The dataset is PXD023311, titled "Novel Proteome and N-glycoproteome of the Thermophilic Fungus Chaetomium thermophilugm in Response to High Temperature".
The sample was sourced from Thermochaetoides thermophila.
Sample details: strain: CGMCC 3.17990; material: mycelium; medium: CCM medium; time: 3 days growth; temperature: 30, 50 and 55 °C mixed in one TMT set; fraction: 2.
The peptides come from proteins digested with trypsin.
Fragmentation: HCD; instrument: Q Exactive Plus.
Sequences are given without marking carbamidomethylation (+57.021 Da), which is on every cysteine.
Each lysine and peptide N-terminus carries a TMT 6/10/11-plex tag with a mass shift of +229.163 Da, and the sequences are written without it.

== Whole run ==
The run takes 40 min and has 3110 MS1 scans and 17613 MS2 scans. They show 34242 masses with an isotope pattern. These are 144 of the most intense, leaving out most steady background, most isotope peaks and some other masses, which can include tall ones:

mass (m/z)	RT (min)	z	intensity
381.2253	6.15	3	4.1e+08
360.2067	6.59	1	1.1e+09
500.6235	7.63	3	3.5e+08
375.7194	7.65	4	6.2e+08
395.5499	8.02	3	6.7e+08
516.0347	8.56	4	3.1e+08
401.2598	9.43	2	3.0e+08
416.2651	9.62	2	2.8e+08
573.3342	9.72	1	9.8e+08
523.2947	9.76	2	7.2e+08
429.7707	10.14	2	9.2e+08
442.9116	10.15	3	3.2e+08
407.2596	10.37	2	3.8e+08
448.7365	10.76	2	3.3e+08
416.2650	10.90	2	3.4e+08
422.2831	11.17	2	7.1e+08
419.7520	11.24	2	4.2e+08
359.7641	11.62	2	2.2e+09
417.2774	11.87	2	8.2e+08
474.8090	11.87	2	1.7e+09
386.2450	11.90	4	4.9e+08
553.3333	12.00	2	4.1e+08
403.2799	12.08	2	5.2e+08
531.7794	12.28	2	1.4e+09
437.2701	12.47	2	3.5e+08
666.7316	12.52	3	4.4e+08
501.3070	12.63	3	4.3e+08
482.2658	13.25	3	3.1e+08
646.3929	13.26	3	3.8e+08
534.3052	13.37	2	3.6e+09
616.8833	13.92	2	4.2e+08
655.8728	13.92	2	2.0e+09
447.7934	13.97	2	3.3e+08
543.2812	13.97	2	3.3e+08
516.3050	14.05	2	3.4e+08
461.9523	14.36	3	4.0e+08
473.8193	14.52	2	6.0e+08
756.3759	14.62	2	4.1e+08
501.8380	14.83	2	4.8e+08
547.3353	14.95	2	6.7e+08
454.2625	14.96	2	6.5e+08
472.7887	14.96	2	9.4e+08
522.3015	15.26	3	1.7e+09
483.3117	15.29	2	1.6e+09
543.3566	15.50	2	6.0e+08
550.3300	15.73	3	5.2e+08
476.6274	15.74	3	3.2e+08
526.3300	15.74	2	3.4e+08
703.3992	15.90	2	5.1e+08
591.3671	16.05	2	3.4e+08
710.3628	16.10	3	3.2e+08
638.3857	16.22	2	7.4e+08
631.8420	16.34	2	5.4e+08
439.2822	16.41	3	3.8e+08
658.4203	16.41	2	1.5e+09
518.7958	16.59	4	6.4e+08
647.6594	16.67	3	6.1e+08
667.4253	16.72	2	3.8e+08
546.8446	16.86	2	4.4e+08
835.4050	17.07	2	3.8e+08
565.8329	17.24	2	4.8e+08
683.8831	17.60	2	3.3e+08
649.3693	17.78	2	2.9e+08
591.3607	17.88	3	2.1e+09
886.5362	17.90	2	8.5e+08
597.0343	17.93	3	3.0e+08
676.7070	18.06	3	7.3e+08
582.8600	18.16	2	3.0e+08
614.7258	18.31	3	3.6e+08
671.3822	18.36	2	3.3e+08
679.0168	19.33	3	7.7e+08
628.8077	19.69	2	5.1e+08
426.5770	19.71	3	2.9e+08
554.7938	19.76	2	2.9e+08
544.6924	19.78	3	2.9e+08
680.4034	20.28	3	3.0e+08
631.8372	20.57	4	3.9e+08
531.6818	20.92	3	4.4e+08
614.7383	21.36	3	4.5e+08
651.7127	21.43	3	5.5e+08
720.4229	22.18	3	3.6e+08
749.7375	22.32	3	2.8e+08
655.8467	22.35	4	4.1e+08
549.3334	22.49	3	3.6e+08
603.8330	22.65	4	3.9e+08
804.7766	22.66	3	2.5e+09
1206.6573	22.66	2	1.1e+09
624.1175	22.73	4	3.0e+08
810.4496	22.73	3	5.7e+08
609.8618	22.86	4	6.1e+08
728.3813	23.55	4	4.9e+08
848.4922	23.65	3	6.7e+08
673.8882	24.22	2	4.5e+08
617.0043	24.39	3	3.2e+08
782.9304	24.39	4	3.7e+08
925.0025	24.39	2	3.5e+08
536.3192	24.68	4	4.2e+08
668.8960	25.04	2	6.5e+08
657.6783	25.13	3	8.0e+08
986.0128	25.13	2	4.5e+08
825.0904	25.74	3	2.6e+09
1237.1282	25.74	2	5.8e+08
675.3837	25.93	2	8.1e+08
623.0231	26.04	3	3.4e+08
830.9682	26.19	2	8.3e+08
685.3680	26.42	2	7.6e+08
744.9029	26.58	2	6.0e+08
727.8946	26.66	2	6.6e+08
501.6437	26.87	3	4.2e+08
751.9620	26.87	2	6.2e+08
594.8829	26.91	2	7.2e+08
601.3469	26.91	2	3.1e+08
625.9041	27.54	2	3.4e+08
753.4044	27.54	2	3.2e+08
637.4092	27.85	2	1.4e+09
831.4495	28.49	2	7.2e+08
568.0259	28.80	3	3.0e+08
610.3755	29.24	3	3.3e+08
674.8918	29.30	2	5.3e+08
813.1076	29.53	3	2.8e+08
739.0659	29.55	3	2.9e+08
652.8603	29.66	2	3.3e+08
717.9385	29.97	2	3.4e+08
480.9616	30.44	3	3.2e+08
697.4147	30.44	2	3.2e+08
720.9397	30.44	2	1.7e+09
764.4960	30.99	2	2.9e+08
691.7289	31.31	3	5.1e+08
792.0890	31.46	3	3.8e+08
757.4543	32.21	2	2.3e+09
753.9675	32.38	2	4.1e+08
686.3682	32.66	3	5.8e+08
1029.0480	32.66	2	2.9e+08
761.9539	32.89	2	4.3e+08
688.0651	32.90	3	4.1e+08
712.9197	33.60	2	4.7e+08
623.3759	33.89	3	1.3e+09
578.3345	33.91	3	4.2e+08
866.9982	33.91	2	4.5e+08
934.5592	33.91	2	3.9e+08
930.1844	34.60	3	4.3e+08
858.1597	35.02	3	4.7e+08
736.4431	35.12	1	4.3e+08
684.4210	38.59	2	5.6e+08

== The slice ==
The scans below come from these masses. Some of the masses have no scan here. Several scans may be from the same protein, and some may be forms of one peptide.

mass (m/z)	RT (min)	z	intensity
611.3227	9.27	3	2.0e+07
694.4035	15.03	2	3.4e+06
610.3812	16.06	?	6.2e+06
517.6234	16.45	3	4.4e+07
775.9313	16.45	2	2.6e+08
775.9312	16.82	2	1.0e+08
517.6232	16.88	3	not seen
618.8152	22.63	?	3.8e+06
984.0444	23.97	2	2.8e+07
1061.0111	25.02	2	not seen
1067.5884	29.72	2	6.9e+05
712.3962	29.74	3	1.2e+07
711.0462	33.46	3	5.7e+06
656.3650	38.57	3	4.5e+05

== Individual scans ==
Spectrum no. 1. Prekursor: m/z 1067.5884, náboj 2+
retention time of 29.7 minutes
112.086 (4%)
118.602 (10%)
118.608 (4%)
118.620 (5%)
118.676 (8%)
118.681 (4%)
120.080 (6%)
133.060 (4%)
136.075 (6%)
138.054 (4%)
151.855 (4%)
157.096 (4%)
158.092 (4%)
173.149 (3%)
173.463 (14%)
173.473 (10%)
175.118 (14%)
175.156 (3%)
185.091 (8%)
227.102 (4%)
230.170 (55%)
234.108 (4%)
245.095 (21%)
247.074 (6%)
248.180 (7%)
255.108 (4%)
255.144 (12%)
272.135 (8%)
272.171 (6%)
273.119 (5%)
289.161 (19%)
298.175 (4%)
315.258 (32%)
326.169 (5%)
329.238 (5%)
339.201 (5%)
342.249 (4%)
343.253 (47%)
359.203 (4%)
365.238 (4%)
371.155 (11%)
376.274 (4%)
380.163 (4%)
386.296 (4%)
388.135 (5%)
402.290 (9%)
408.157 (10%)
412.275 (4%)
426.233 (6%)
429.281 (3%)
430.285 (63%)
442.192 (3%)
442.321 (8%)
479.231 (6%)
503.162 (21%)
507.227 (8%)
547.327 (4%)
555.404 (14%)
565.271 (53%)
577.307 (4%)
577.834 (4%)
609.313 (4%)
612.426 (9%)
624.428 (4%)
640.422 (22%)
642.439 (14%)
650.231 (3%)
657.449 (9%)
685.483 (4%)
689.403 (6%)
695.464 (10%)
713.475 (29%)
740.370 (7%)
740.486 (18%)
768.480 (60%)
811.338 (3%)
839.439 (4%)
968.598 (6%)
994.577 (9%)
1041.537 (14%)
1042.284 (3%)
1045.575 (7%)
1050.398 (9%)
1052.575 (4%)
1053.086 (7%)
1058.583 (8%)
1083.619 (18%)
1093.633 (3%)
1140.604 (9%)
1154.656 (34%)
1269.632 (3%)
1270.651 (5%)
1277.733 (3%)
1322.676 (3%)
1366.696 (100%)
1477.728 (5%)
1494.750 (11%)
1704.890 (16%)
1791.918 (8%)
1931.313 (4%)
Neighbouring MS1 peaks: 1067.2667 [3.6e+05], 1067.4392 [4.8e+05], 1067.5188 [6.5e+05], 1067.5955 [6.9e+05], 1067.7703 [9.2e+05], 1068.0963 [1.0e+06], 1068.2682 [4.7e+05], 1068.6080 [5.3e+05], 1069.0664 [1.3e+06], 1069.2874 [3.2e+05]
Peak labels: 175.12 -> y1, 272.17 -> y2, 359.20 -> y3, 577.31 -> y5, 740.37 -> y6, 839.44 -> y7, 1041.54 -> y9, 1140.60 -> y10, 1269.63 -> y11, 1366.70 -> y12, 1494.75 -> y13, 1704.89 -> y15, 1791.92 -> y16, 343.25 -> b1, 430.29 -> b2, 640.42 -> b4, 768.48 -> b5, 994.58 -> b7, 1093.63 -> b8, 158.09 -> y1-NH3, 255.14 -> y2-NH3, 1477.73 -> y13-NH3, 412.28 -> b2-H2O, 1277.73 -> b10-H2O, 315.26 -> a1, 402.29 -> a2, 612.43 -> a4, 740.49 -> a5, 1058.58 -> prec-H2O 2+, 157.10 -> internal-SP-CO, 185.09 -> internal-SP, 227.10 -> internal-PE, 298.18 -> internal-SPL, 326.17 -> internal-PEV, 339.20 -> internal-PLQ, 426.23 -> internal-SPLQ, 112.09 -> imm. R-NH3, 120.08 -> imm. F, 136.08 -> imm. Y, 230.17 -> cleaved tag
Peptide: ISPLQPEVTTVYFASPR, probability 0.99
Source protein: Putative ubiquitin fusion degradation protein (CTHT_0001560, G0RZ35, Chaetomium thermophilum)

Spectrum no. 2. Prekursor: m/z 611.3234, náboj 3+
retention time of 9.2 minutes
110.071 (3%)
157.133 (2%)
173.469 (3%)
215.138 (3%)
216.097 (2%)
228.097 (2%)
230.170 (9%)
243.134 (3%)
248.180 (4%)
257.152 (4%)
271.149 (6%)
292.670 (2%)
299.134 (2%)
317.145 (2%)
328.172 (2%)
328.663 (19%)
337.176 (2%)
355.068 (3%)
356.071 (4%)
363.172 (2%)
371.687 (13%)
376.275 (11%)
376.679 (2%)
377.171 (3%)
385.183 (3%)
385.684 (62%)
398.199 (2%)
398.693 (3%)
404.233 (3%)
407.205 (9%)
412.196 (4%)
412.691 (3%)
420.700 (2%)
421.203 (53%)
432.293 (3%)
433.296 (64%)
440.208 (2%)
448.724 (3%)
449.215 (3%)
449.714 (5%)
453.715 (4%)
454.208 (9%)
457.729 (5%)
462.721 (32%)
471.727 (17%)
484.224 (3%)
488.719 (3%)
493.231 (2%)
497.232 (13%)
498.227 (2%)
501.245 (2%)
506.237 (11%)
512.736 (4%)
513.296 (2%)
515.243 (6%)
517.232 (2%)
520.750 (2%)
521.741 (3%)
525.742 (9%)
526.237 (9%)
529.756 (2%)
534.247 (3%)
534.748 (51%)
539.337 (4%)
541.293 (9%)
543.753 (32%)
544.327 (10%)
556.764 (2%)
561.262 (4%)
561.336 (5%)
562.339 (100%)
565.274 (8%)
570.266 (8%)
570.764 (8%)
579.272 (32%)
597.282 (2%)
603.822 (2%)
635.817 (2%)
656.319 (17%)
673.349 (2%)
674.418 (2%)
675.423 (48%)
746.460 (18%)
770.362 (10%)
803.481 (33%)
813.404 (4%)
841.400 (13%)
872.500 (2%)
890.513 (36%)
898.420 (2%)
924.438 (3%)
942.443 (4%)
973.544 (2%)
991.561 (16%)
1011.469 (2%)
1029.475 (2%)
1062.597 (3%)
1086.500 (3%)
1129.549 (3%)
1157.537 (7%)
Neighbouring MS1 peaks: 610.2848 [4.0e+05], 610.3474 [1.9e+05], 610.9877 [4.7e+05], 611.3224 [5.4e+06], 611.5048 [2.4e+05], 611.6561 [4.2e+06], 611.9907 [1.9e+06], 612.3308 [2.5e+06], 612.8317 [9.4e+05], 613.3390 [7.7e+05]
Peak labels: 376.28 -> y1, 433.30 -> y2, 562.34 -> y3, 675.42 -> y4, 746.46 -> y5, 803.48 -> y6, 890.51 -> y7, 991.56 -> y8, 1062.60 -> y9, 404.23 -> b2, 541.29 -> b3, 271.15 -> b3 2+, 656.32 -> b4, 328.66 -> b4 2+, 770.36 -> b5, 385.68 -> b5 2+, 841.40 -> b6, 421.20 -> b6 2+, 942.44 -> b7, 471.73 -> b7 2+, 1029.48 -> b8, 515.24 -> b8 2+, 1086.50 -> b9, 543.75 -> b9 2+, 1157.54 -> b10, 579.27 -> b10 2+, 635.82 -> b11 2+, 544.33 -> y3-H2O, 872.50 -> y7-H2O, 973.54 -> y8-H2O, 376.68 -> b5-H2O 2+, 377.17 -> b5-NH3 2+, 412.20 -> b6-H2O 2+, 412.69 -> b6-NH3 2+, 924.44 -> b7-H2O, 462.72 -> b7-H2O 2+, 1011.47 -> b8-H2O, 506.24 -> b8-H2O 2+, 534.75 -> b9-H2O 2+, 570.27 -> b10-H2O 2+, 570.76 -> b10-NH3 2+, 513.30 -> a3, 813.40 -> a6, 1129.55 -> a10, 215.14 -> internal-IE-CO, 216.10 -> internal-SGA, 243.13 -> internal-IE, 317.15 -> internal-ATSG, 110.07 -> imm. H, 230.17 -> cleaved tag
Peptide: SSHDNATSGAIEGK, probability 0.99
Source protein: Mitochondrial outer membrane protein porin (CTHT_0063120, G0SEB1, Chaetomium thermophilum)

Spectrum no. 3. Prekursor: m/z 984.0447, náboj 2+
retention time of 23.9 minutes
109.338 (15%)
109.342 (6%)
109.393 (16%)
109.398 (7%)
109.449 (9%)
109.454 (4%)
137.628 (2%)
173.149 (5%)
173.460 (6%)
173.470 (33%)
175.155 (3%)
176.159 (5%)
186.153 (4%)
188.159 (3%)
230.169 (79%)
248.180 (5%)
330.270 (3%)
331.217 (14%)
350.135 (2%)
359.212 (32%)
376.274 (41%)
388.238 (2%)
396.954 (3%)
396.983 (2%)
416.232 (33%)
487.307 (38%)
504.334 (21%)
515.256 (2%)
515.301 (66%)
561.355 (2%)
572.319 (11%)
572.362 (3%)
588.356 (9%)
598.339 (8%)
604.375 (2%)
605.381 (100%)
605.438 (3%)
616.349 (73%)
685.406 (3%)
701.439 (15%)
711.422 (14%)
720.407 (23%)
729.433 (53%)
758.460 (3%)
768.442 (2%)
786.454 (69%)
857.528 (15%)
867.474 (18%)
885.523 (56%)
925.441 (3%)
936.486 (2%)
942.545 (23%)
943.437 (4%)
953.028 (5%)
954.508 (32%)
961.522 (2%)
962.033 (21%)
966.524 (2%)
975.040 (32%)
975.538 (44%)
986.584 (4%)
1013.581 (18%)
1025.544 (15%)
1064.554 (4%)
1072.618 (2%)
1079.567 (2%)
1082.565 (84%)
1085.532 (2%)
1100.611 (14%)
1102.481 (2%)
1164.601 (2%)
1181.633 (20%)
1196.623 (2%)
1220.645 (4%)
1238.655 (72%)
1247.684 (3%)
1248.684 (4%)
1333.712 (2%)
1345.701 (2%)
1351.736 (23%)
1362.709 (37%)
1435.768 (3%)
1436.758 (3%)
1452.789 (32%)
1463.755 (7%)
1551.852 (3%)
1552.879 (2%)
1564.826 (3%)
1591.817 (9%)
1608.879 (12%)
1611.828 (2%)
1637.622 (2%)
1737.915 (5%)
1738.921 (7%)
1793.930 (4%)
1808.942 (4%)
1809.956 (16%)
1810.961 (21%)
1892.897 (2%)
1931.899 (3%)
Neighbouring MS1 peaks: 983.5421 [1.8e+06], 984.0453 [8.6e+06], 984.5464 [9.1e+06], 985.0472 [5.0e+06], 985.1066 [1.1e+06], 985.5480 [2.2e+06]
Peak labels: 376.27 -> y1, 504.33 -> y2, 605.38 -> y3, 720.41 -> y4, 867.47 -> y5, 954.51 -> y6, 1025.54 -> y7, 1082.57 -> y8, 1181.63 -> y9, 1238.66 -> y10, 1351.74 -> y11, 1452.79 -> y12, 1551.85 -> y13, 1608.88 -> y14, 359.21 -> b1, 416.23 -> b2, 515.30 -> b3, 616.35 -> b4, 729.43 -> b5, 786.45 -> b6, 885.52 -> b7, 942.55 -> b8, 1013.58 -> b9, 1100.61 -> b10, 1247.68 -> b11, 1362.71 -> b12, 1463.76 -> b13, 1591.82 -> b14, 588.36 -> y3-NH3, 1064.55 -> y8-H2O, 1164.60 -> y9-NH3, 1220.65 -> y10-H2O, 1435.77 -> y12-NH3, 598.34 -> b4-H2O, 711.42 -> b5-H2O, 768.44 -> b6-H2O, 331.22 -> a1, 388.24 -> a2, 487.31 -> a3, 701.44 -> a5, 758.46 -> a6, 857.53 -> a7, 1072.62 -> a10, 975.04 -> prec-H2O 2+, 975.54 -> prec-NH3 2+, 350.14 -> internal-SFD, 230.17 -> cleaved tag, 1248.68 -> b11 13C
Peptide: EGVTLGVGASFDTQK, probability 0.99
Source protein: Mitochondrial outer membrane protein porin (CTHT_0063120, G0SEB1, Chaetomium thermophilum)

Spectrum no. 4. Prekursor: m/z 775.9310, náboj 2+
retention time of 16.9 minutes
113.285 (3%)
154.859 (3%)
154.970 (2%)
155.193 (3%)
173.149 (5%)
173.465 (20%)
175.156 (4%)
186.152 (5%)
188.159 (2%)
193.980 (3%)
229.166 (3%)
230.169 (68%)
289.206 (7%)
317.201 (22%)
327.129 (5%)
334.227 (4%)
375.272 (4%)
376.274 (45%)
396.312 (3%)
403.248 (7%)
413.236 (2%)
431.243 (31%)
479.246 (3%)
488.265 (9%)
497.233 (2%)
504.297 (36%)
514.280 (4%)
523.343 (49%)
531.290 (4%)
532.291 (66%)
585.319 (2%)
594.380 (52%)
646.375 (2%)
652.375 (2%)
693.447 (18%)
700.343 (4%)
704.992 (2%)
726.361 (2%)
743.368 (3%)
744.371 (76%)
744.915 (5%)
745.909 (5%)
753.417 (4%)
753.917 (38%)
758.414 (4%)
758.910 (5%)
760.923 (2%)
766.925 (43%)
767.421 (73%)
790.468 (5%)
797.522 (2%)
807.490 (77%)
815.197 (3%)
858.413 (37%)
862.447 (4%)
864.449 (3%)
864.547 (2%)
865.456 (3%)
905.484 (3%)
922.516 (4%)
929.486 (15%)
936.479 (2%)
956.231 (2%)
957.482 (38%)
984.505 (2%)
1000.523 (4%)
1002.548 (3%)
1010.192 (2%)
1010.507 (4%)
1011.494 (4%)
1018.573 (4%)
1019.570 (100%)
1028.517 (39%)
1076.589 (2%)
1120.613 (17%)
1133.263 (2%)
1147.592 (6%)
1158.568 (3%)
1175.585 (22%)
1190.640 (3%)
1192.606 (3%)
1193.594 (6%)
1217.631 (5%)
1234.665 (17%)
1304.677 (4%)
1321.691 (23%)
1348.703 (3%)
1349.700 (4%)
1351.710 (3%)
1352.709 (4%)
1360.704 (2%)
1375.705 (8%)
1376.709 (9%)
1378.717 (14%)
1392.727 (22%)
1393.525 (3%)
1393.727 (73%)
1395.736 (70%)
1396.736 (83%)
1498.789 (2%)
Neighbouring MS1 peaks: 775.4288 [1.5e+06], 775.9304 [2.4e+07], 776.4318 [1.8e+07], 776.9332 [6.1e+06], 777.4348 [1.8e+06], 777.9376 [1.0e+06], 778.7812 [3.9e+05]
Peak labels: 376.27 -> y1, 523.34 -> y2, 594.38 -> y3, 693.45 -> y4, 807.49 -> y5, 922.52 -> y6, 1019.57 -> y7, 1120.61 -> y8, 1234.67 -> y9, 317.20 -> b1, 431.24 -> b2, 532.29 -> b3, 744.37 -> b5, 858.41 -> b6, 957.48 -> b7, 1028.52 -> b8, 1175.59 -> b9, 790.47 -> y5-NH3, 905.48 -> y6-NH3, 1002.55 -> y7-NH3, 1217.63 -> y9-NH3, 413.24 -> b2-H2O, 514.28 -> b3-H2O, 726.36 -> b5-H2O, 1010.51 -> b8-H2O, 1011.49 -> b8-NH3, 1158.57 -> b9-NH3, 289.21 -> a1, 403.25 -> a2, 504.30 -> a3, 929.49 -> a7, 1000.52 -> a8, 1147.59 -> a9, 766.93 -> prec-H2O 2+, 767.42 -> prec-NH3 2+, 327.13 -> internal-PN[Deamidated]N, 497.23 -> internal-PN[Deamidated]NVA, 230.17 -> cleaved tag
Peptide: SNTPN[Deamidated]NVAFK, probability 0.99
Source protein: Mitochondrial outer membrane protein porin (CTHT_0063120, G0SEB1, Chaetomium thermophilum)

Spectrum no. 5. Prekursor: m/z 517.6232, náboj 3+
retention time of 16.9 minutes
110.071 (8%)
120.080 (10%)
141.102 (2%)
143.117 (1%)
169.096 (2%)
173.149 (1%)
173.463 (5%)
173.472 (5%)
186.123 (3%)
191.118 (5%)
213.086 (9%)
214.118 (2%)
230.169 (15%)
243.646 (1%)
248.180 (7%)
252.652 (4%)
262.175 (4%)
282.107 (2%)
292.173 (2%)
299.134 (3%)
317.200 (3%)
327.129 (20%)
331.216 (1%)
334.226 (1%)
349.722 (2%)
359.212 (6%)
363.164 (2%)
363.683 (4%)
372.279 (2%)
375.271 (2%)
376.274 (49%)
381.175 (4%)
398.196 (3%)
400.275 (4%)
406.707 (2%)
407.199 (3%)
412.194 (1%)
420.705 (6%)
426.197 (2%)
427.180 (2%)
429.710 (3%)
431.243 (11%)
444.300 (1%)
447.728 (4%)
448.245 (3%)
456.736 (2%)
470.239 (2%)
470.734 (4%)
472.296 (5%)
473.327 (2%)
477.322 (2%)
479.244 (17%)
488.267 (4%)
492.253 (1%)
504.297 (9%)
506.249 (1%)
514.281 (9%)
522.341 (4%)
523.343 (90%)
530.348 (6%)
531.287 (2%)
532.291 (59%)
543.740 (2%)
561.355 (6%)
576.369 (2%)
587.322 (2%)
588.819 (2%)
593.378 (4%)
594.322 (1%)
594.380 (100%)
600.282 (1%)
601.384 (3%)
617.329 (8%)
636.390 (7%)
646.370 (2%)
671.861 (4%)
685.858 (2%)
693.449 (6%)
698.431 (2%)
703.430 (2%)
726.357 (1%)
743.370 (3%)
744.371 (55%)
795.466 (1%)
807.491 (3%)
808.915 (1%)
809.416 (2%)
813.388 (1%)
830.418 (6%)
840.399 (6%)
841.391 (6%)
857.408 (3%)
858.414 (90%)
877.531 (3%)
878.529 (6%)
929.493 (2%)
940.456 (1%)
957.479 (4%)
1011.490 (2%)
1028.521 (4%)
Same neutral mass as scan 4, at another charge and at about the same time. The peaks in common include that scan's b6, b7, b8, y1, y2, y3, y4 and y5.
Peak labels: 376.27 -> y1, 523.34 -> y2, 262.18 -> y2 2+, 594.38 -> y3, 693.45 -> y4, 807.49 -> y5, 317.20 -> b1, 431.24 -> b2, 532.29 -> b3, 744.37 -> b5, 858.41 -> b6, 957.48 -> b7, 1028.52 -> b8, 576.37 -> y3-H2O, 514.28 -> b3-H2O, 726.36 -> b5-H2O, 840.40 -> b6-H2O, 841.39 -> b6-NH3, 940.46 -> b7-NH3, 1011.49 -> b8-NH3, 504.30 -> a3, 830.42 -> a6, 186.12 -> internal-NV-CO, 213.09 -> internal-PN[Deamidated], 214.12 -> internal-NV, 327.13 -> internal-PN[Deamidated]N, 426.20 -> internal-PN[Deamidated]NV, 120.08 -> imm. F, 230.17 -> cleaved tag
Peptide: SNTPN[Deamidated]NVAFK, probability 0.98
Source protein: Mitochondrial outer membrane protein porin (CTHT_0063120, G0SEB1, Chaetomium thermophilum)

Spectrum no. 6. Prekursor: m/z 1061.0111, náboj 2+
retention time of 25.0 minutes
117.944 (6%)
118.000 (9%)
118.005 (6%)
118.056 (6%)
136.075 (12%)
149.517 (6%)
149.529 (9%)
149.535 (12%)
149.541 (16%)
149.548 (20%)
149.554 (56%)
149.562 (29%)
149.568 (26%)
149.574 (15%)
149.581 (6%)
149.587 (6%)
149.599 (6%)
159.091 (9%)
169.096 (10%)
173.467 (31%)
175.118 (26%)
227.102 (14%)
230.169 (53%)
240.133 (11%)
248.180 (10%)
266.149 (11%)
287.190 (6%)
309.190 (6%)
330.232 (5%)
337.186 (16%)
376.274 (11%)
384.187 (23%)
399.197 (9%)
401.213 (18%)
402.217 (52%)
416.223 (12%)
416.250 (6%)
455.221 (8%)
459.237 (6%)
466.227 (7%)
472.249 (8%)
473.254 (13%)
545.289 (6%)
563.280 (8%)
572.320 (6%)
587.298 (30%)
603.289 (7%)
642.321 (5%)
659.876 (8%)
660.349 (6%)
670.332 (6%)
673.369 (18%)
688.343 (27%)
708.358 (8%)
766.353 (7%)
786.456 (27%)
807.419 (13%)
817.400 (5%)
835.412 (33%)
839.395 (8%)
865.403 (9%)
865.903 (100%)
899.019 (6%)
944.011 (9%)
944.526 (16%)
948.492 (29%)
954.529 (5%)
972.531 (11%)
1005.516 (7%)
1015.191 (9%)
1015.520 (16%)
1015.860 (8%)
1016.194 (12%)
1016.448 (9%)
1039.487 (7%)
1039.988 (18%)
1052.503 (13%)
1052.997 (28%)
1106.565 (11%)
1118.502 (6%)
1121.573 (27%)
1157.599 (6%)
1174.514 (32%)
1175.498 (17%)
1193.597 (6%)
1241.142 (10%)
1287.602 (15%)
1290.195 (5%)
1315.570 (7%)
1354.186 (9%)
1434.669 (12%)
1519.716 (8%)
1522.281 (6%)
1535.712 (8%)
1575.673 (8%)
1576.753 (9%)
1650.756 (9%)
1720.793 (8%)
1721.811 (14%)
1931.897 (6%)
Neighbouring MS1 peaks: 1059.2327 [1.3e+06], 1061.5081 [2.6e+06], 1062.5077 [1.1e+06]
Peak labels: none made
Peptide: no confident match

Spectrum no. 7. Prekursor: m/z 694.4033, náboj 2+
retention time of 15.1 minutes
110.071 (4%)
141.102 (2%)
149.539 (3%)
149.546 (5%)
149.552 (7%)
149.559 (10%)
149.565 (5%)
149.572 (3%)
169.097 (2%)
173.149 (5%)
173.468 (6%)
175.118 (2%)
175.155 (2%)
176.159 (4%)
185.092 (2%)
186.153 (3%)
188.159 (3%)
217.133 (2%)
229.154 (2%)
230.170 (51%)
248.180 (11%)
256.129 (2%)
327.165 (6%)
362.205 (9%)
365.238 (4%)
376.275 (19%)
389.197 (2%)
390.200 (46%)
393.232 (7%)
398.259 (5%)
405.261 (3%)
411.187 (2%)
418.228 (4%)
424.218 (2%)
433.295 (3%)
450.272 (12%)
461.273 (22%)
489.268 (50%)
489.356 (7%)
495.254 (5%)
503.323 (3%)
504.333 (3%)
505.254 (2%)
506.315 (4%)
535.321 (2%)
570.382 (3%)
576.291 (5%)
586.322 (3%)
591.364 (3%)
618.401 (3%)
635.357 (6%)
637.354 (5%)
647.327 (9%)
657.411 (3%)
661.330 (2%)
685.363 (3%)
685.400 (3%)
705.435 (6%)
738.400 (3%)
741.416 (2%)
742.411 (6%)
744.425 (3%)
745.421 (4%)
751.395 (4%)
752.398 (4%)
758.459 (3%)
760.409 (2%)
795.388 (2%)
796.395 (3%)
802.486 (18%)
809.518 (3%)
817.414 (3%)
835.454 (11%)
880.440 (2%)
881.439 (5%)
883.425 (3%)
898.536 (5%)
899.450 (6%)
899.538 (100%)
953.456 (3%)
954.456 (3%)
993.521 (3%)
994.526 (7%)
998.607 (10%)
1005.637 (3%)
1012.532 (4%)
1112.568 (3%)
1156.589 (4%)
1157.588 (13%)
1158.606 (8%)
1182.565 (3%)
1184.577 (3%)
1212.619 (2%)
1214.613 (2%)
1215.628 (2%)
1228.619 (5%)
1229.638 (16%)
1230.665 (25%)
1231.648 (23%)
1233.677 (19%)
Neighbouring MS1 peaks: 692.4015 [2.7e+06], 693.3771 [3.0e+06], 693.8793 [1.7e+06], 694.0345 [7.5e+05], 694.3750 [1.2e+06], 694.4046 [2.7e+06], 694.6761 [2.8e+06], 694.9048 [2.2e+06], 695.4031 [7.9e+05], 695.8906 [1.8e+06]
Peak labels: 376.28 -> y1, 489.36 -> y2, 618.40 -> y3, 705.44 -> y4, 802.49 -> y5, 899.54 -> y6, 450.27 -> y6 2+, 998.61 -> y7, 390.20 -> b1, 489.27 -> b2, 586.32 -> b3, 899.45 -> b6, 1012.53 -> b7, 393.23 -> y5-NH3 2+, 752.40 -> b5-H2O, 881.44 -> b6-H2O, 994.53 -> b7-H2O, 362.21 -> a1, 461.27 -> a2, 685.40 -> prec-H2O 2+, 185.09 -> internal-PS, 411.19 -> internal-PPSE, 230.17 -> cleaved tag
Peptide: CVPPSEIK, probability 0.99
Source protein: Putative FMN binding protein (CTHT_0022230, G0S418, Chaetomium thermophilum)

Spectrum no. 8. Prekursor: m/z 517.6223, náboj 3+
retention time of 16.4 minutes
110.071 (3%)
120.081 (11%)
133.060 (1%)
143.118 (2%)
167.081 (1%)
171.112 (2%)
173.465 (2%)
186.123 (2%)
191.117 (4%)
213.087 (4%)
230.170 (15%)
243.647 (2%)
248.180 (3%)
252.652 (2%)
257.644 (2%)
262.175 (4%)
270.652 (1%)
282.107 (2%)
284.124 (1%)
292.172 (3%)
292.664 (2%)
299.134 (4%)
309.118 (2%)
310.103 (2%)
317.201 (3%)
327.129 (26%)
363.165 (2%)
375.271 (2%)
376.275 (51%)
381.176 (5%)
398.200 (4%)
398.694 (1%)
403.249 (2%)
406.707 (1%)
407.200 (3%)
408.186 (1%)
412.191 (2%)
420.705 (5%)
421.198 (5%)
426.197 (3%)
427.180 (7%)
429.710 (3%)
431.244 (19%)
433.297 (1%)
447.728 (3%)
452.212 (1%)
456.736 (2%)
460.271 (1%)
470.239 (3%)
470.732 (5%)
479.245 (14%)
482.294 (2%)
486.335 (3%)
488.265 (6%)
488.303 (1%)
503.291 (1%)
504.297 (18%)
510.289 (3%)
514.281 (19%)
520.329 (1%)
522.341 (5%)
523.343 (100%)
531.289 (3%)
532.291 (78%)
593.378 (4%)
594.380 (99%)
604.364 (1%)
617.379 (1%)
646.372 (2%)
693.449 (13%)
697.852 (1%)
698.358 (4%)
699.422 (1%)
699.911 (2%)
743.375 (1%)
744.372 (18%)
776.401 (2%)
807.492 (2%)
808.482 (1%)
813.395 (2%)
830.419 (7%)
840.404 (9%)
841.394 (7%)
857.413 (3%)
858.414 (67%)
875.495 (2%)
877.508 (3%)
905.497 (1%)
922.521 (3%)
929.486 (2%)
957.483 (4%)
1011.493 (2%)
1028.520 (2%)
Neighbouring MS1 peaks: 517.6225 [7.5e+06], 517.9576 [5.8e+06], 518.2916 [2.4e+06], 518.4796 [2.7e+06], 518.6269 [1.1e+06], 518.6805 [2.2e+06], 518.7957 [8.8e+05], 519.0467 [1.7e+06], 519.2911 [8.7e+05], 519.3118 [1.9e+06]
The same neutral mass as scan 4, at another charge. The peaks in common include scan 4's b7, b8, y1, y2, y3, y4, y5 and y6.
Peak labels: 376.28 -> y1, 523.34 -> y2, 262.18 -> y2 2+, 594.38 -> y3, 693.45 -> y4, 807.49 -> y5, 922.52 -> y6, 510.29 -> y7 2+, 317.20 -> b1, 431.24 -> b2, 532.29 -> b3, 744.37 -> b5, 858.41 -> b6, 957.48 -> b7, 1028.52 -> b8, 905.50 -> y6-NH3, 514.28 -> b3-H2O, 840.40 -> b6-H2O, 841.39 -> b6-NH3, 1011.49 -> b8-NH3, 403.25 -> a2, 504.30 -> a3, 830.42 -> a6, 929.49 -> a7, 143.12 -> internal-VA-CO, 171.11 -> internal-VA, 213.09 -> internal-PN[Deamidated], 327.13 -> internal-PN[Deamidated]N, 426.20 -> internal-PN[Deamidated]NV, 120.08 -> imm. F, 230.17 -> cleaved tag
Peptide: SNTPN[Deamidated]NVAFK, probability 0.95
Source protein: Mitochondrial outer membrane protein porin (CTHT_0063120, G0SEB1, Chaetomium thermophilum)

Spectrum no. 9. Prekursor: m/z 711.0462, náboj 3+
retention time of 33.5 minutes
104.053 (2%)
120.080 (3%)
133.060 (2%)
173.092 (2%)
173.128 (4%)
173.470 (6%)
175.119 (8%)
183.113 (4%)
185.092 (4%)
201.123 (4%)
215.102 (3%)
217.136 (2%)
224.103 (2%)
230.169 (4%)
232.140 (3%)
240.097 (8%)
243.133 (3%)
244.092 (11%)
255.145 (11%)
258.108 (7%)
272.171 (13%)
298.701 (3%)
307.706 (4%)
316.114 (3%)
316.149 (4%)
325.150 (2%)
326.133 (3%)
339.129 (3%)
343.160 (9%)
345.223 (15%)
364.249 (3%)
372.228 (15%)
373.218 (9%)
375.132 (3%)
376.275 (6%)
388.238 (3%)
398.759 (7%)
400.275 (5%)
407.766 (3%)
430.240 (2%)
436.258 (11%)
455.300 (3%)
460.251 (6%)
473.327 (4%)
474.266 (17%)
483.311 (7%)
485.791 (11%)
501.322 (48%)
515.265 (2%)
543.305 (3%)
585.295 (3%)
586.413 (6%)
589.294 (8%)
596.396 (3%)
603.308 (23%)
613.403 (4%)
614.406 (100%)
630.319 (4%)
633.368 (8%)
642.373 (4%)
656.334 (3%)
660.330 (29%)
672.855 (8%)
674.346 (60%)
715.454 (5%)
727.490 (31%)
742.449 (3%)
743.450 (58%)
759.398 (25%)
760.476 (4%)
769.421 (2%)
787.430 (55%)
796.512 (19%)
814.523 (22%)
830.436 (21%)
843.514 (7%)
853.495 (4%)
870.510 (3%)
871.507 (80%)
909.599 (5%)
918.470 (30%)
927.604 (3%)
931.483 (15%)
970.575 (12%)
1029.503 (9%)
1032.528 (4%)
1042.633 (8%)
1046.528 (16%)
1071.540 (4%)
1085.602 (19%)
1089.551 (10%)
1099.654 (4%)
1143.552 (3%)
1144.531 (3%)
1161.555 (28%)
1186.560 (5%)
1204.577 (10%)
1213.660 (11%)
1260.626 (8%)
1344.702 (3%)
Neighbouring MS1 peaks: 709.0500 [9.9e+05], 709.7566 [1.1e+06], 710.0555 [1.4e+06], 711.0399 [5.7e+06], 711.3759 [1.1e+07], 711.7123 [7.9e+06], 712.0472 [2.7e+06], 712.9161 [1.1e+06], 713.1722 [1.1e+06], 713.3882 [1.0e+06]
Peak labels: 175.12 -> y1, 272.17 -> y2, 373.22 -> y3, 474.27 -> y4, 603.31 -> y5, 674.35 -> y6, 787.43 -> y7, 918.47 -> y8, 1046.53 -> y9, 1161.56 -> y10, 1260.63 -> y11, 400.28 -> b2, 501.32 -> b3, 614.41 -> b4, 743.45 -> b5, 871.51 -> b6, 970.58 -> b7, 1085.60 -> b8, 1213.66 -> b9, 1344.70 -> b10, 255.15 -> y2-NH3, 585.30 -> y5-H2O, 656.33 -> y6-H2O, 769.42 -> y7-H2O, 1029.50 -> y9-NH3, 1143.55 -> y10-H2O, 1144.53 -> y10-NH3, 483.31 -> b3-H2O, 596.40 -> b4-H2O, 853.50 -> b6-H2O, 473.33 -> a3, 586.41 -> a4, 715.45 -> a5, 843.51 -> a6, 215.10 -> internal-VD, 240.10 -> internal-EQ-H2O, 243.13 -> internal-LE, 244.09 -> internal-DQ, 258.11 -> internal-EQ, 343.16 -> internal-QVD, 375.13 -> internal-DQM, 104.05 -> imm. M, 230.17 -> cleaved tag
Peptide: GLTLEQVDQMLAETTPR, probability 0.99
Source protein: Putative transporter protein (CTHT_0020400, G0S3B3, Chaetomium thermophilum)
Looks chimeric with: ASILLSLDGTTAVAEDIGR [z=3] - 232.14 -> y2, 345.22 -> y3, 388.24 -> b2, 460.25 -> y4, 589.29 -> y5, 660.33 -> y6, 727.49 -> b5, 759.40 -> y7, 814.52 -> b6, 830.44 -> y8, 927.60 -> b7, 931.48 -> y9, 1032.53 -> y10, 1042.63 -> b8, 1089.55 -> y11, 1099.65 -> b9, 1204.58 -> y12

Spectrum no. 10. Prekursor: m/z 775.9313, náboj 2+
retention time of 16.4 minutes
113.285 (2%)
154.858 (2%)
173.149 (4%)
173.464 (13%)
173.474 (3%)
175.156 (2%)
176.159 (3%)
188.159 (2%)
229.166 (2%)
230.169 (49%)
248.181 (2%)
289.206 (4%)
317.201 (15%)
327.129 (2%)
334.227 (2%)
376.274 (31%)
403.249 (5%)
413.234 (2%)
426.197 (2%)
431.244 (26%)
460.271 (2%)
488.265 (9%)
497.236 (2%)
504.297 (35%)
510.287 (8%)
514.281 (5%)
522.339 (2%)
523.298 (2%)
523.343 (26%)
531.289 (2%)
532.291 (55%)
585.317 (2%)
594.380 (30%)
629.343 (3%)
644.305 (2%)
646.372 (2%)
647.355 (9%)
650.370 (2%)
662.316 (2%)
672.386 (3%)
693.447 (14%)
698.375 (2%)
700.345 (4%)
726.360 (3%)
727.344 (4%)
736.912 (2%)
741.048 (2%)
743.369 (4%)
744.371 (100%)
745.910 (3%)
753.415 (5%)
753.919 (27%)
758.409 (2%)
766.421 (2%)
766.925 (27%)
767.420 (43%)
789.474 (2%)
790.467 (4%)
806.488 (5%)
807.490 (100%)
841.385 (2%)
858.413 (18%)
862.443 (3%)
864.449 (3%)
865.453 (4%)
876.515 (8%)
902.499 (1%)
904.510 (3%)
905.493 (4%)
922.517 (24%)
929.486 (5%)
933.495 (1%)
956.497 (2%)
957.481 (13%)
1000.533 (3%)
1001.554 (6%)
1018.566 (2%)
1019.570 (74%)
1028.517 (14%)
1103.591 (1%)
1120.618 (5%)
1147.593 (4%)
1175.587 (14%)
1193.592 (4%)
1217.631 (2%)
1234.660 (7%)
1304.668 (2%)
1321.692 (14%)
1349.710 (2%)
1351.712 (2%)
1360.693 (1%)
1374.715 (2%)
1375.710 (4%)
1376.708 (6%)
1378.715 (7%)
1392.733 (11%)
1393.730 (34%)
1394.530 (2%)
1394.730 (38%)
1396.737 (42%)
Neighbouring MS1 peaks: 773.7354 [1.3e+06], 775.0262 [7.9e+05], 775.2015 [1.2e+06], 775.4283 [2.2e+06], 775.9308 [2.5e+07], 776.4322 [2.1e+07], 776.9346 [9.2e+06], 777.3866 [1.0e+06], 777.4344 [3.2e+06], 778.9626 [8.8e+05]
Same neutral mass as scan 5, at another charge. Shared peaks include scan 5's b6, b7, b8, y1, y2, y3, y4 and y5.
Peak labels: 376.27 -> y1, 523.34 -> y2, 594.38 -> y3, 693.45 -> y4, 807.49 -> y5, 922.52 -> y6, 1019.57 -> y7, 510.29 -> y7 2+, 1120.62 -> y8, 1234.66 -> y9, 317.20 -> b1, 431.24 -> b2, 532.29 -> b3, 629.34 -> b4, 744.37 -> b5, 858.41 -> b6, 957.48 -> b7, 1028.52 -> b8, 1175.59 -> b9, 790.47 -> y5-NH3, 905.49 -> y6-NH3, 1103.59 -> y8-NH3, 1217.63 -> y9-NH3, 413.23 -> b2-H2O, 514.28 -> b3-H2O, 726.36 -> b5-H2O, 727.34 -> b5-NH3, 841.39 -> b6-NH3, 289.21 -> a1, 403.25 -> a2, 504.30 -> a3, 929.49 -> a7, 1147.59 -> a9, 766.93 -> prec-H2O 2+, 767.42 -> prec-NH3 2+, 327.13 -> internal-PN[Deamidated]N, 426.20 -> internal-PN[Deamidated]NV, 497.24 -> internal-PN[Deamidated]NVA, 644.31 -> internal-PN[Deamidated]NVAF, 230.17 -> cleaved tag
Peptide: SNTPN[Deamidated]NVAFK, probability 0.99
Source protein: Mitochondrial outer membrane protein porin (CTHT_0063120, G0SEB1, Chaetomium thermophilum)

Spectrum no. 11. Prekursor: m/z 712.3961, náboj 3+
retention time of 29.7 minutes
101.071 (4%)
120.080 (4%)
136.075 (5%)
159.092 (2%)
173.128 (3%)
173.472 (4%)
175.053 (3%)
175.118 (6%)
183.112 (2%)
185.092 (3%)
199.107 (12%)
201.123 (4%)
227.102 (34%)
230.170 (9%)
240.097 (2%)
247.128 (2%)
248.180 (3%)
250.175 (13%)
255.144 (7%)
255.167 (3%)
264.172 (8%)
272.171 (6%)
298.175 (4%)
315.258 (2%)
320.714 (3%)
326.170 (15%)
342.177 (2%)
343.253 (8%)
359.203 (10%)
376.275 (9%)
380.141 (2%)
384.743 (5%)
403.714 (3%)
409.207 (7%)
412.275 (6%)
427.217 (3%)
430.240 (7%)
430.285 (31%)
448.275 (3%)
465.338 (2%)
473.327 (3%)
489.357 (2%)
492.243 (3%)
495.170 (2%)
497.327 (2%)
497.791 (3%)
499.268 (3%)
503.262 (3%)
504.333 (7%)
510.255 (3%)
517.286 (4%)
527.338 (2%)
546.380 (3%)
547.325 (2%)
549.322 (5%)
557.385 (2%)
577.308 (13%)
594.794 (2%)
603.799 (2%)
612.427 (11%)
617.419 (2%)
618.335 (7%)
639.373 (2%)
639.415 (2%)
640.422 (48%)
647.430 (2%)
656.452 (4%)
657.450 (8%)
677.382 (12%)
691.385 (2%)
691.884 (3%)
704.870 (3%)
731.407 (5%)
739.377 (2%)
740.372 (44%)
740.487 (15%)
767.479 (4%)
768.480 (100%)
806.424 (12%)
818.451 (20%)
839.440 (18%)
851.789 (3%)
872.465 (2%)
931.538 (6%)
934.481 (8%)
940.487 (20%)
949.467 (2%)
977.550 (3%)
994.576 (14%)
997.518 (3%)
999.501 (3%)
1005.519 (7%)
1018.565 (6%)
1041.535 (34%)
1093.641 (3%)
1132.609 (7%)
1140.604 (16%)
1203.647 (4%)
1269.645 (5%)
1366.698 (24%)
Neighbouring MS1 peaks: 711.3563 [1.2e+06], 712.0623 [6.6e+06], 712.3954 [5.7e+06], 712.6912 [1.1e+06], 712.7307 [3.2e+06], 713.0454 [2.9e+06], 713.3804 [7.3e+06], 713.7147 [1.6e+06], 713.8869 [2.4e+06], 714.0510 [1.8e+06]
Peak labels: 175.12 -> y1, 272.17 -> y2, 359.20 -> y3, 430.24 -> y4, 577.31 -> y5, 740.37 -> y6, 839.44 -> y7, 940.49 -> y8, 1041.54 -> y9, 1140.60 -> y10, 1269.65 -> y11, 1366.70 -> y12, 343.25 -> b1, 430.29 -> b2, 527.34 -> b3, 640.42 -> b4, 768.48 -> b5, 994.58 -> b7, 1093.64 -> b8, 255.14 -> y2-NH3, 342.18 -> y3-NH3, 412.28 -> b2-H2O, 977.55 -> b7-NH3, 315.26 -> a1, 612.43 -> a4, 740.49 -> a5, 173.13 -> internal-VT-CO, 183.11 -> internal-VT-H2O, 185.09 -> internal-SP, 199.11 -> internal-PE-CO, 201.12 -> internal-VT, 227.10 -> internal-PE, 298.18 -> internal-SPL, 326.17 -> internal-PEV, 427.22 -> internal-PEVT, 101.07 -> imm. Q, 120.08 -> imm. F, 136.08 -> imm. Y, 230.17 -> cleaved tag
Peptide: ISPLQPEVTTVYFASPR via the M+1 peak, probability 0.99
Source protein: Putative ubiquitin fusion degradation protein (CTHT_0001560, G0RZ35, Chaetomium thermophilum)

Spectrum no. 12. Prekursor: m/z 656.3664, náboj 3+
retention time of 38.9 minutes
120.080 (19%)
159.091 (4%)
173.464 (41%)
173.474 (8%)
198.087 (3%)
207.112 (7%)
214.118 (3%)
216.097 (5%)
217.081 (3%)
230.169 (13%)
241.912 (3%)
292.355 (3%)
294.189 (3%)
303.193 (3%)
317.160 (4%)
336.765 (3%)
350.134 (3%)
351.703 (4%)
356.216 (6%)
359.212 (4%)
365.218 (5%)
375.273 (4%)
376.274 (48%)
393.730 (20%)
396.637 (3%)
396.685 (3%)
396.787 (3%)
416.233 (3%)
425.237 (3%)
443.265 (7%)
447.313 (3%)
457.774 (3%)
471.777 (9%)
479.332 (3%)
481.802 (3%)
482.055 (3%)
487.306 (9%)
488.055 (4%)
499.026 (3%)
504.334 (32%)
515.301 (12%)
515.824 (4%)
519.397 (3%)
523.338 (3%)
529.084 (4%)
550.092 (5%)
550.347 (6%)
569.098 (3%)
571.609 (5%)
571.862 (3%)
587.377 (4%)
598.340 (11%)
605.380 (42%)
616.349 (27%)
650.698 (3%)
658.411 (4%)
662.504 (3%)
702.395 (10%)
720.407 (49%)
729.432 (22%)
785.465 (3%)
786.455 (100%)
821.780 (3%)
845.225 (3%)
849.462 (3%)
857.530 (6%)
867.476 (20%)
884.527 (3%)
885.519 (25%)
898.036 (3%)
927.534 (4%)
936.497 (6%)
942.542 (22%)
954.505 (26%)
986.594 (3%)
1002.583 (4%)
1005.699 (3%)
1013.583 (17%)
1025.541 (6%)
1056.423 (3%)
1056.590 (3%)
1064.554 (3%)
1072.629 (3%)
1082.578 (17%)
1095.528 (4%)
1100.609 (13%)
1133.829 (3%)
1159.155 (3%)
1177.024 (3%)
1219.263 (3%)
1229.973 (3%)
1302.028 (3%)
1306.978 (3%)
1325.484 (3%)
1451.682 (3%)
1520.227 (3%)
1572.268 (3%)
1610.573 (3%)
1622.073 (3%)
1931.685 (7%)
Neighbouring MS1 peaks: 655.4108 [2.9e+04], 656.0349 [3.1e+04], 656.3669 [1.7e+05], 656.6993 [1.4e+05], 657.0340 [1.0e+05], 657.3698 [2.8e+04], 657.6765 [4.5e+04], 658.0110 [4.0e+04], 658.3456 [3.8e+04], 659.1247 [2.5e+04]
Same neutral mass as scan 3, in a different charge state, but 15 min later. The peaks in common include that scan's b10, y1, y2, y3, y4, y5, y6 and y7.
Peak labels: 376.27 -> y1, 504.33 -> y2, 605.38 -> y3, 303.19 -> y3 2+, 720.41 -> y4, 867.48 -> y5, 954.51 -> y6, 1025.54 -> y7, 359.21 -> b1, 416.23 -> b2, 515.30 -> b3, 616.35 -> b4, 729.43 -> b5, 786.46 -> b6, 885.52 -> b7, 942.54 -> b8, 1013.58 -> b9, 1100.61 -> b10, 294.19 -> y3-H2O 2+, 702.40 -> y4-H2O, 351.70 -> y4-H2O 2+, 849.46 -> y5-H2O, 425.24 -> y5-H2O 2+, 936.50 -> y6-H2O, 1064.55 -> y8-H2O, 598.34 -> b4-H2O, 487.31 -> a3, 857.53 -> a7, 198.09 -> internal-GAS-H2O, 214.12 -> internal-GVG, 216.10 -> internal-GAS, 217.08 -> internal-DT, 350.13 -> internal-SFD, 120.08 -> imm. F, 230.17 -> cleaved tag
Peptide: EGVTLGVGASFDTQK, probability 0.99
Source protein: Mitochondrial outer membrane protein porin (CTHT_0063120, G0SEB1, Chaetomium thermophilum)

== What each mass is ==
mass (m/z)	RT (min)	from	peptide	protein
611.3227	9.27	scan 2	SSHDNATSGAIEGK	Mitochondrial outer membrane protein porin (G0SEB1)
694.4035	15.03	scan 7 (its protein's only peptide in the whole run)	CVPPSEIK	Putative FMN binding protein (G0S418) (rests on one peptide)
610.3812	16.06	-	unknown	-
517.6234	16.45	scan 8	SNTPN[Deamidated]NVAFK	Mitochondrial outer membrane protein porin (G0SEB1)
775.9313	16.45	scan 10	SNTPN[Deamidated]NVAFK	Mitochondrial outer membrane protein porin (G0SEB1)
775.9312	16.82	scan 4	SNTPN[Deamidated]NVAFK	Mitochondrial outer membrane protein porin (G0SEB1)
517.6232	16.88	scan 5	SNTPN[Deamidated]NVAFK	Mitochondrial outer membrane protein porin (G0SEB1)
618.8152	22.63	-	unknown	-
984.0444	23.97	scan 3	EGVTLGVGASFDTQK	Mitochondrial outer membrane protein porin (G0SEB1)
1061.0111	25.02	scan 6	unknown	-
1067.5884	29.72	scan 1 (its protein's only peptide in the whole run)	ISPLQPEVTTVYFASPR	Putative ubiquitin fusion degradation protein (G0RZ35) (rests on one peptide)
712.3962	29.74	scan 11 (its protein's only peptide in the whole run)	ISPLQPEVTTVYFASPR via the M+1 peak	Putative ubiquitin fusion degradation protein (G0RZ35) (rests on one peptide)
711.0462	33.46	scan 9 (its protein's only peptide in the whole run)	GLTLEQVDQMLAETTPR	Putative transporter protein (G0S3B3) (rests on one peptide)
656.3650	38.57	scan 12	EGVTLGVGASFDTQK	Mitochondrial outer membrane protein porin (G0SEB1)

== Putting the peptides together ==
- Scans 2, 3, 4, 5, 8, 10 and 12: 3 peptides of Mitochondrial outer membrane protein porin (CTHT_0063120, G0SEB1, Chaetomium thermophilum). These scans cover residues 33-42, 47-60 and 253-267 of its 283 residues.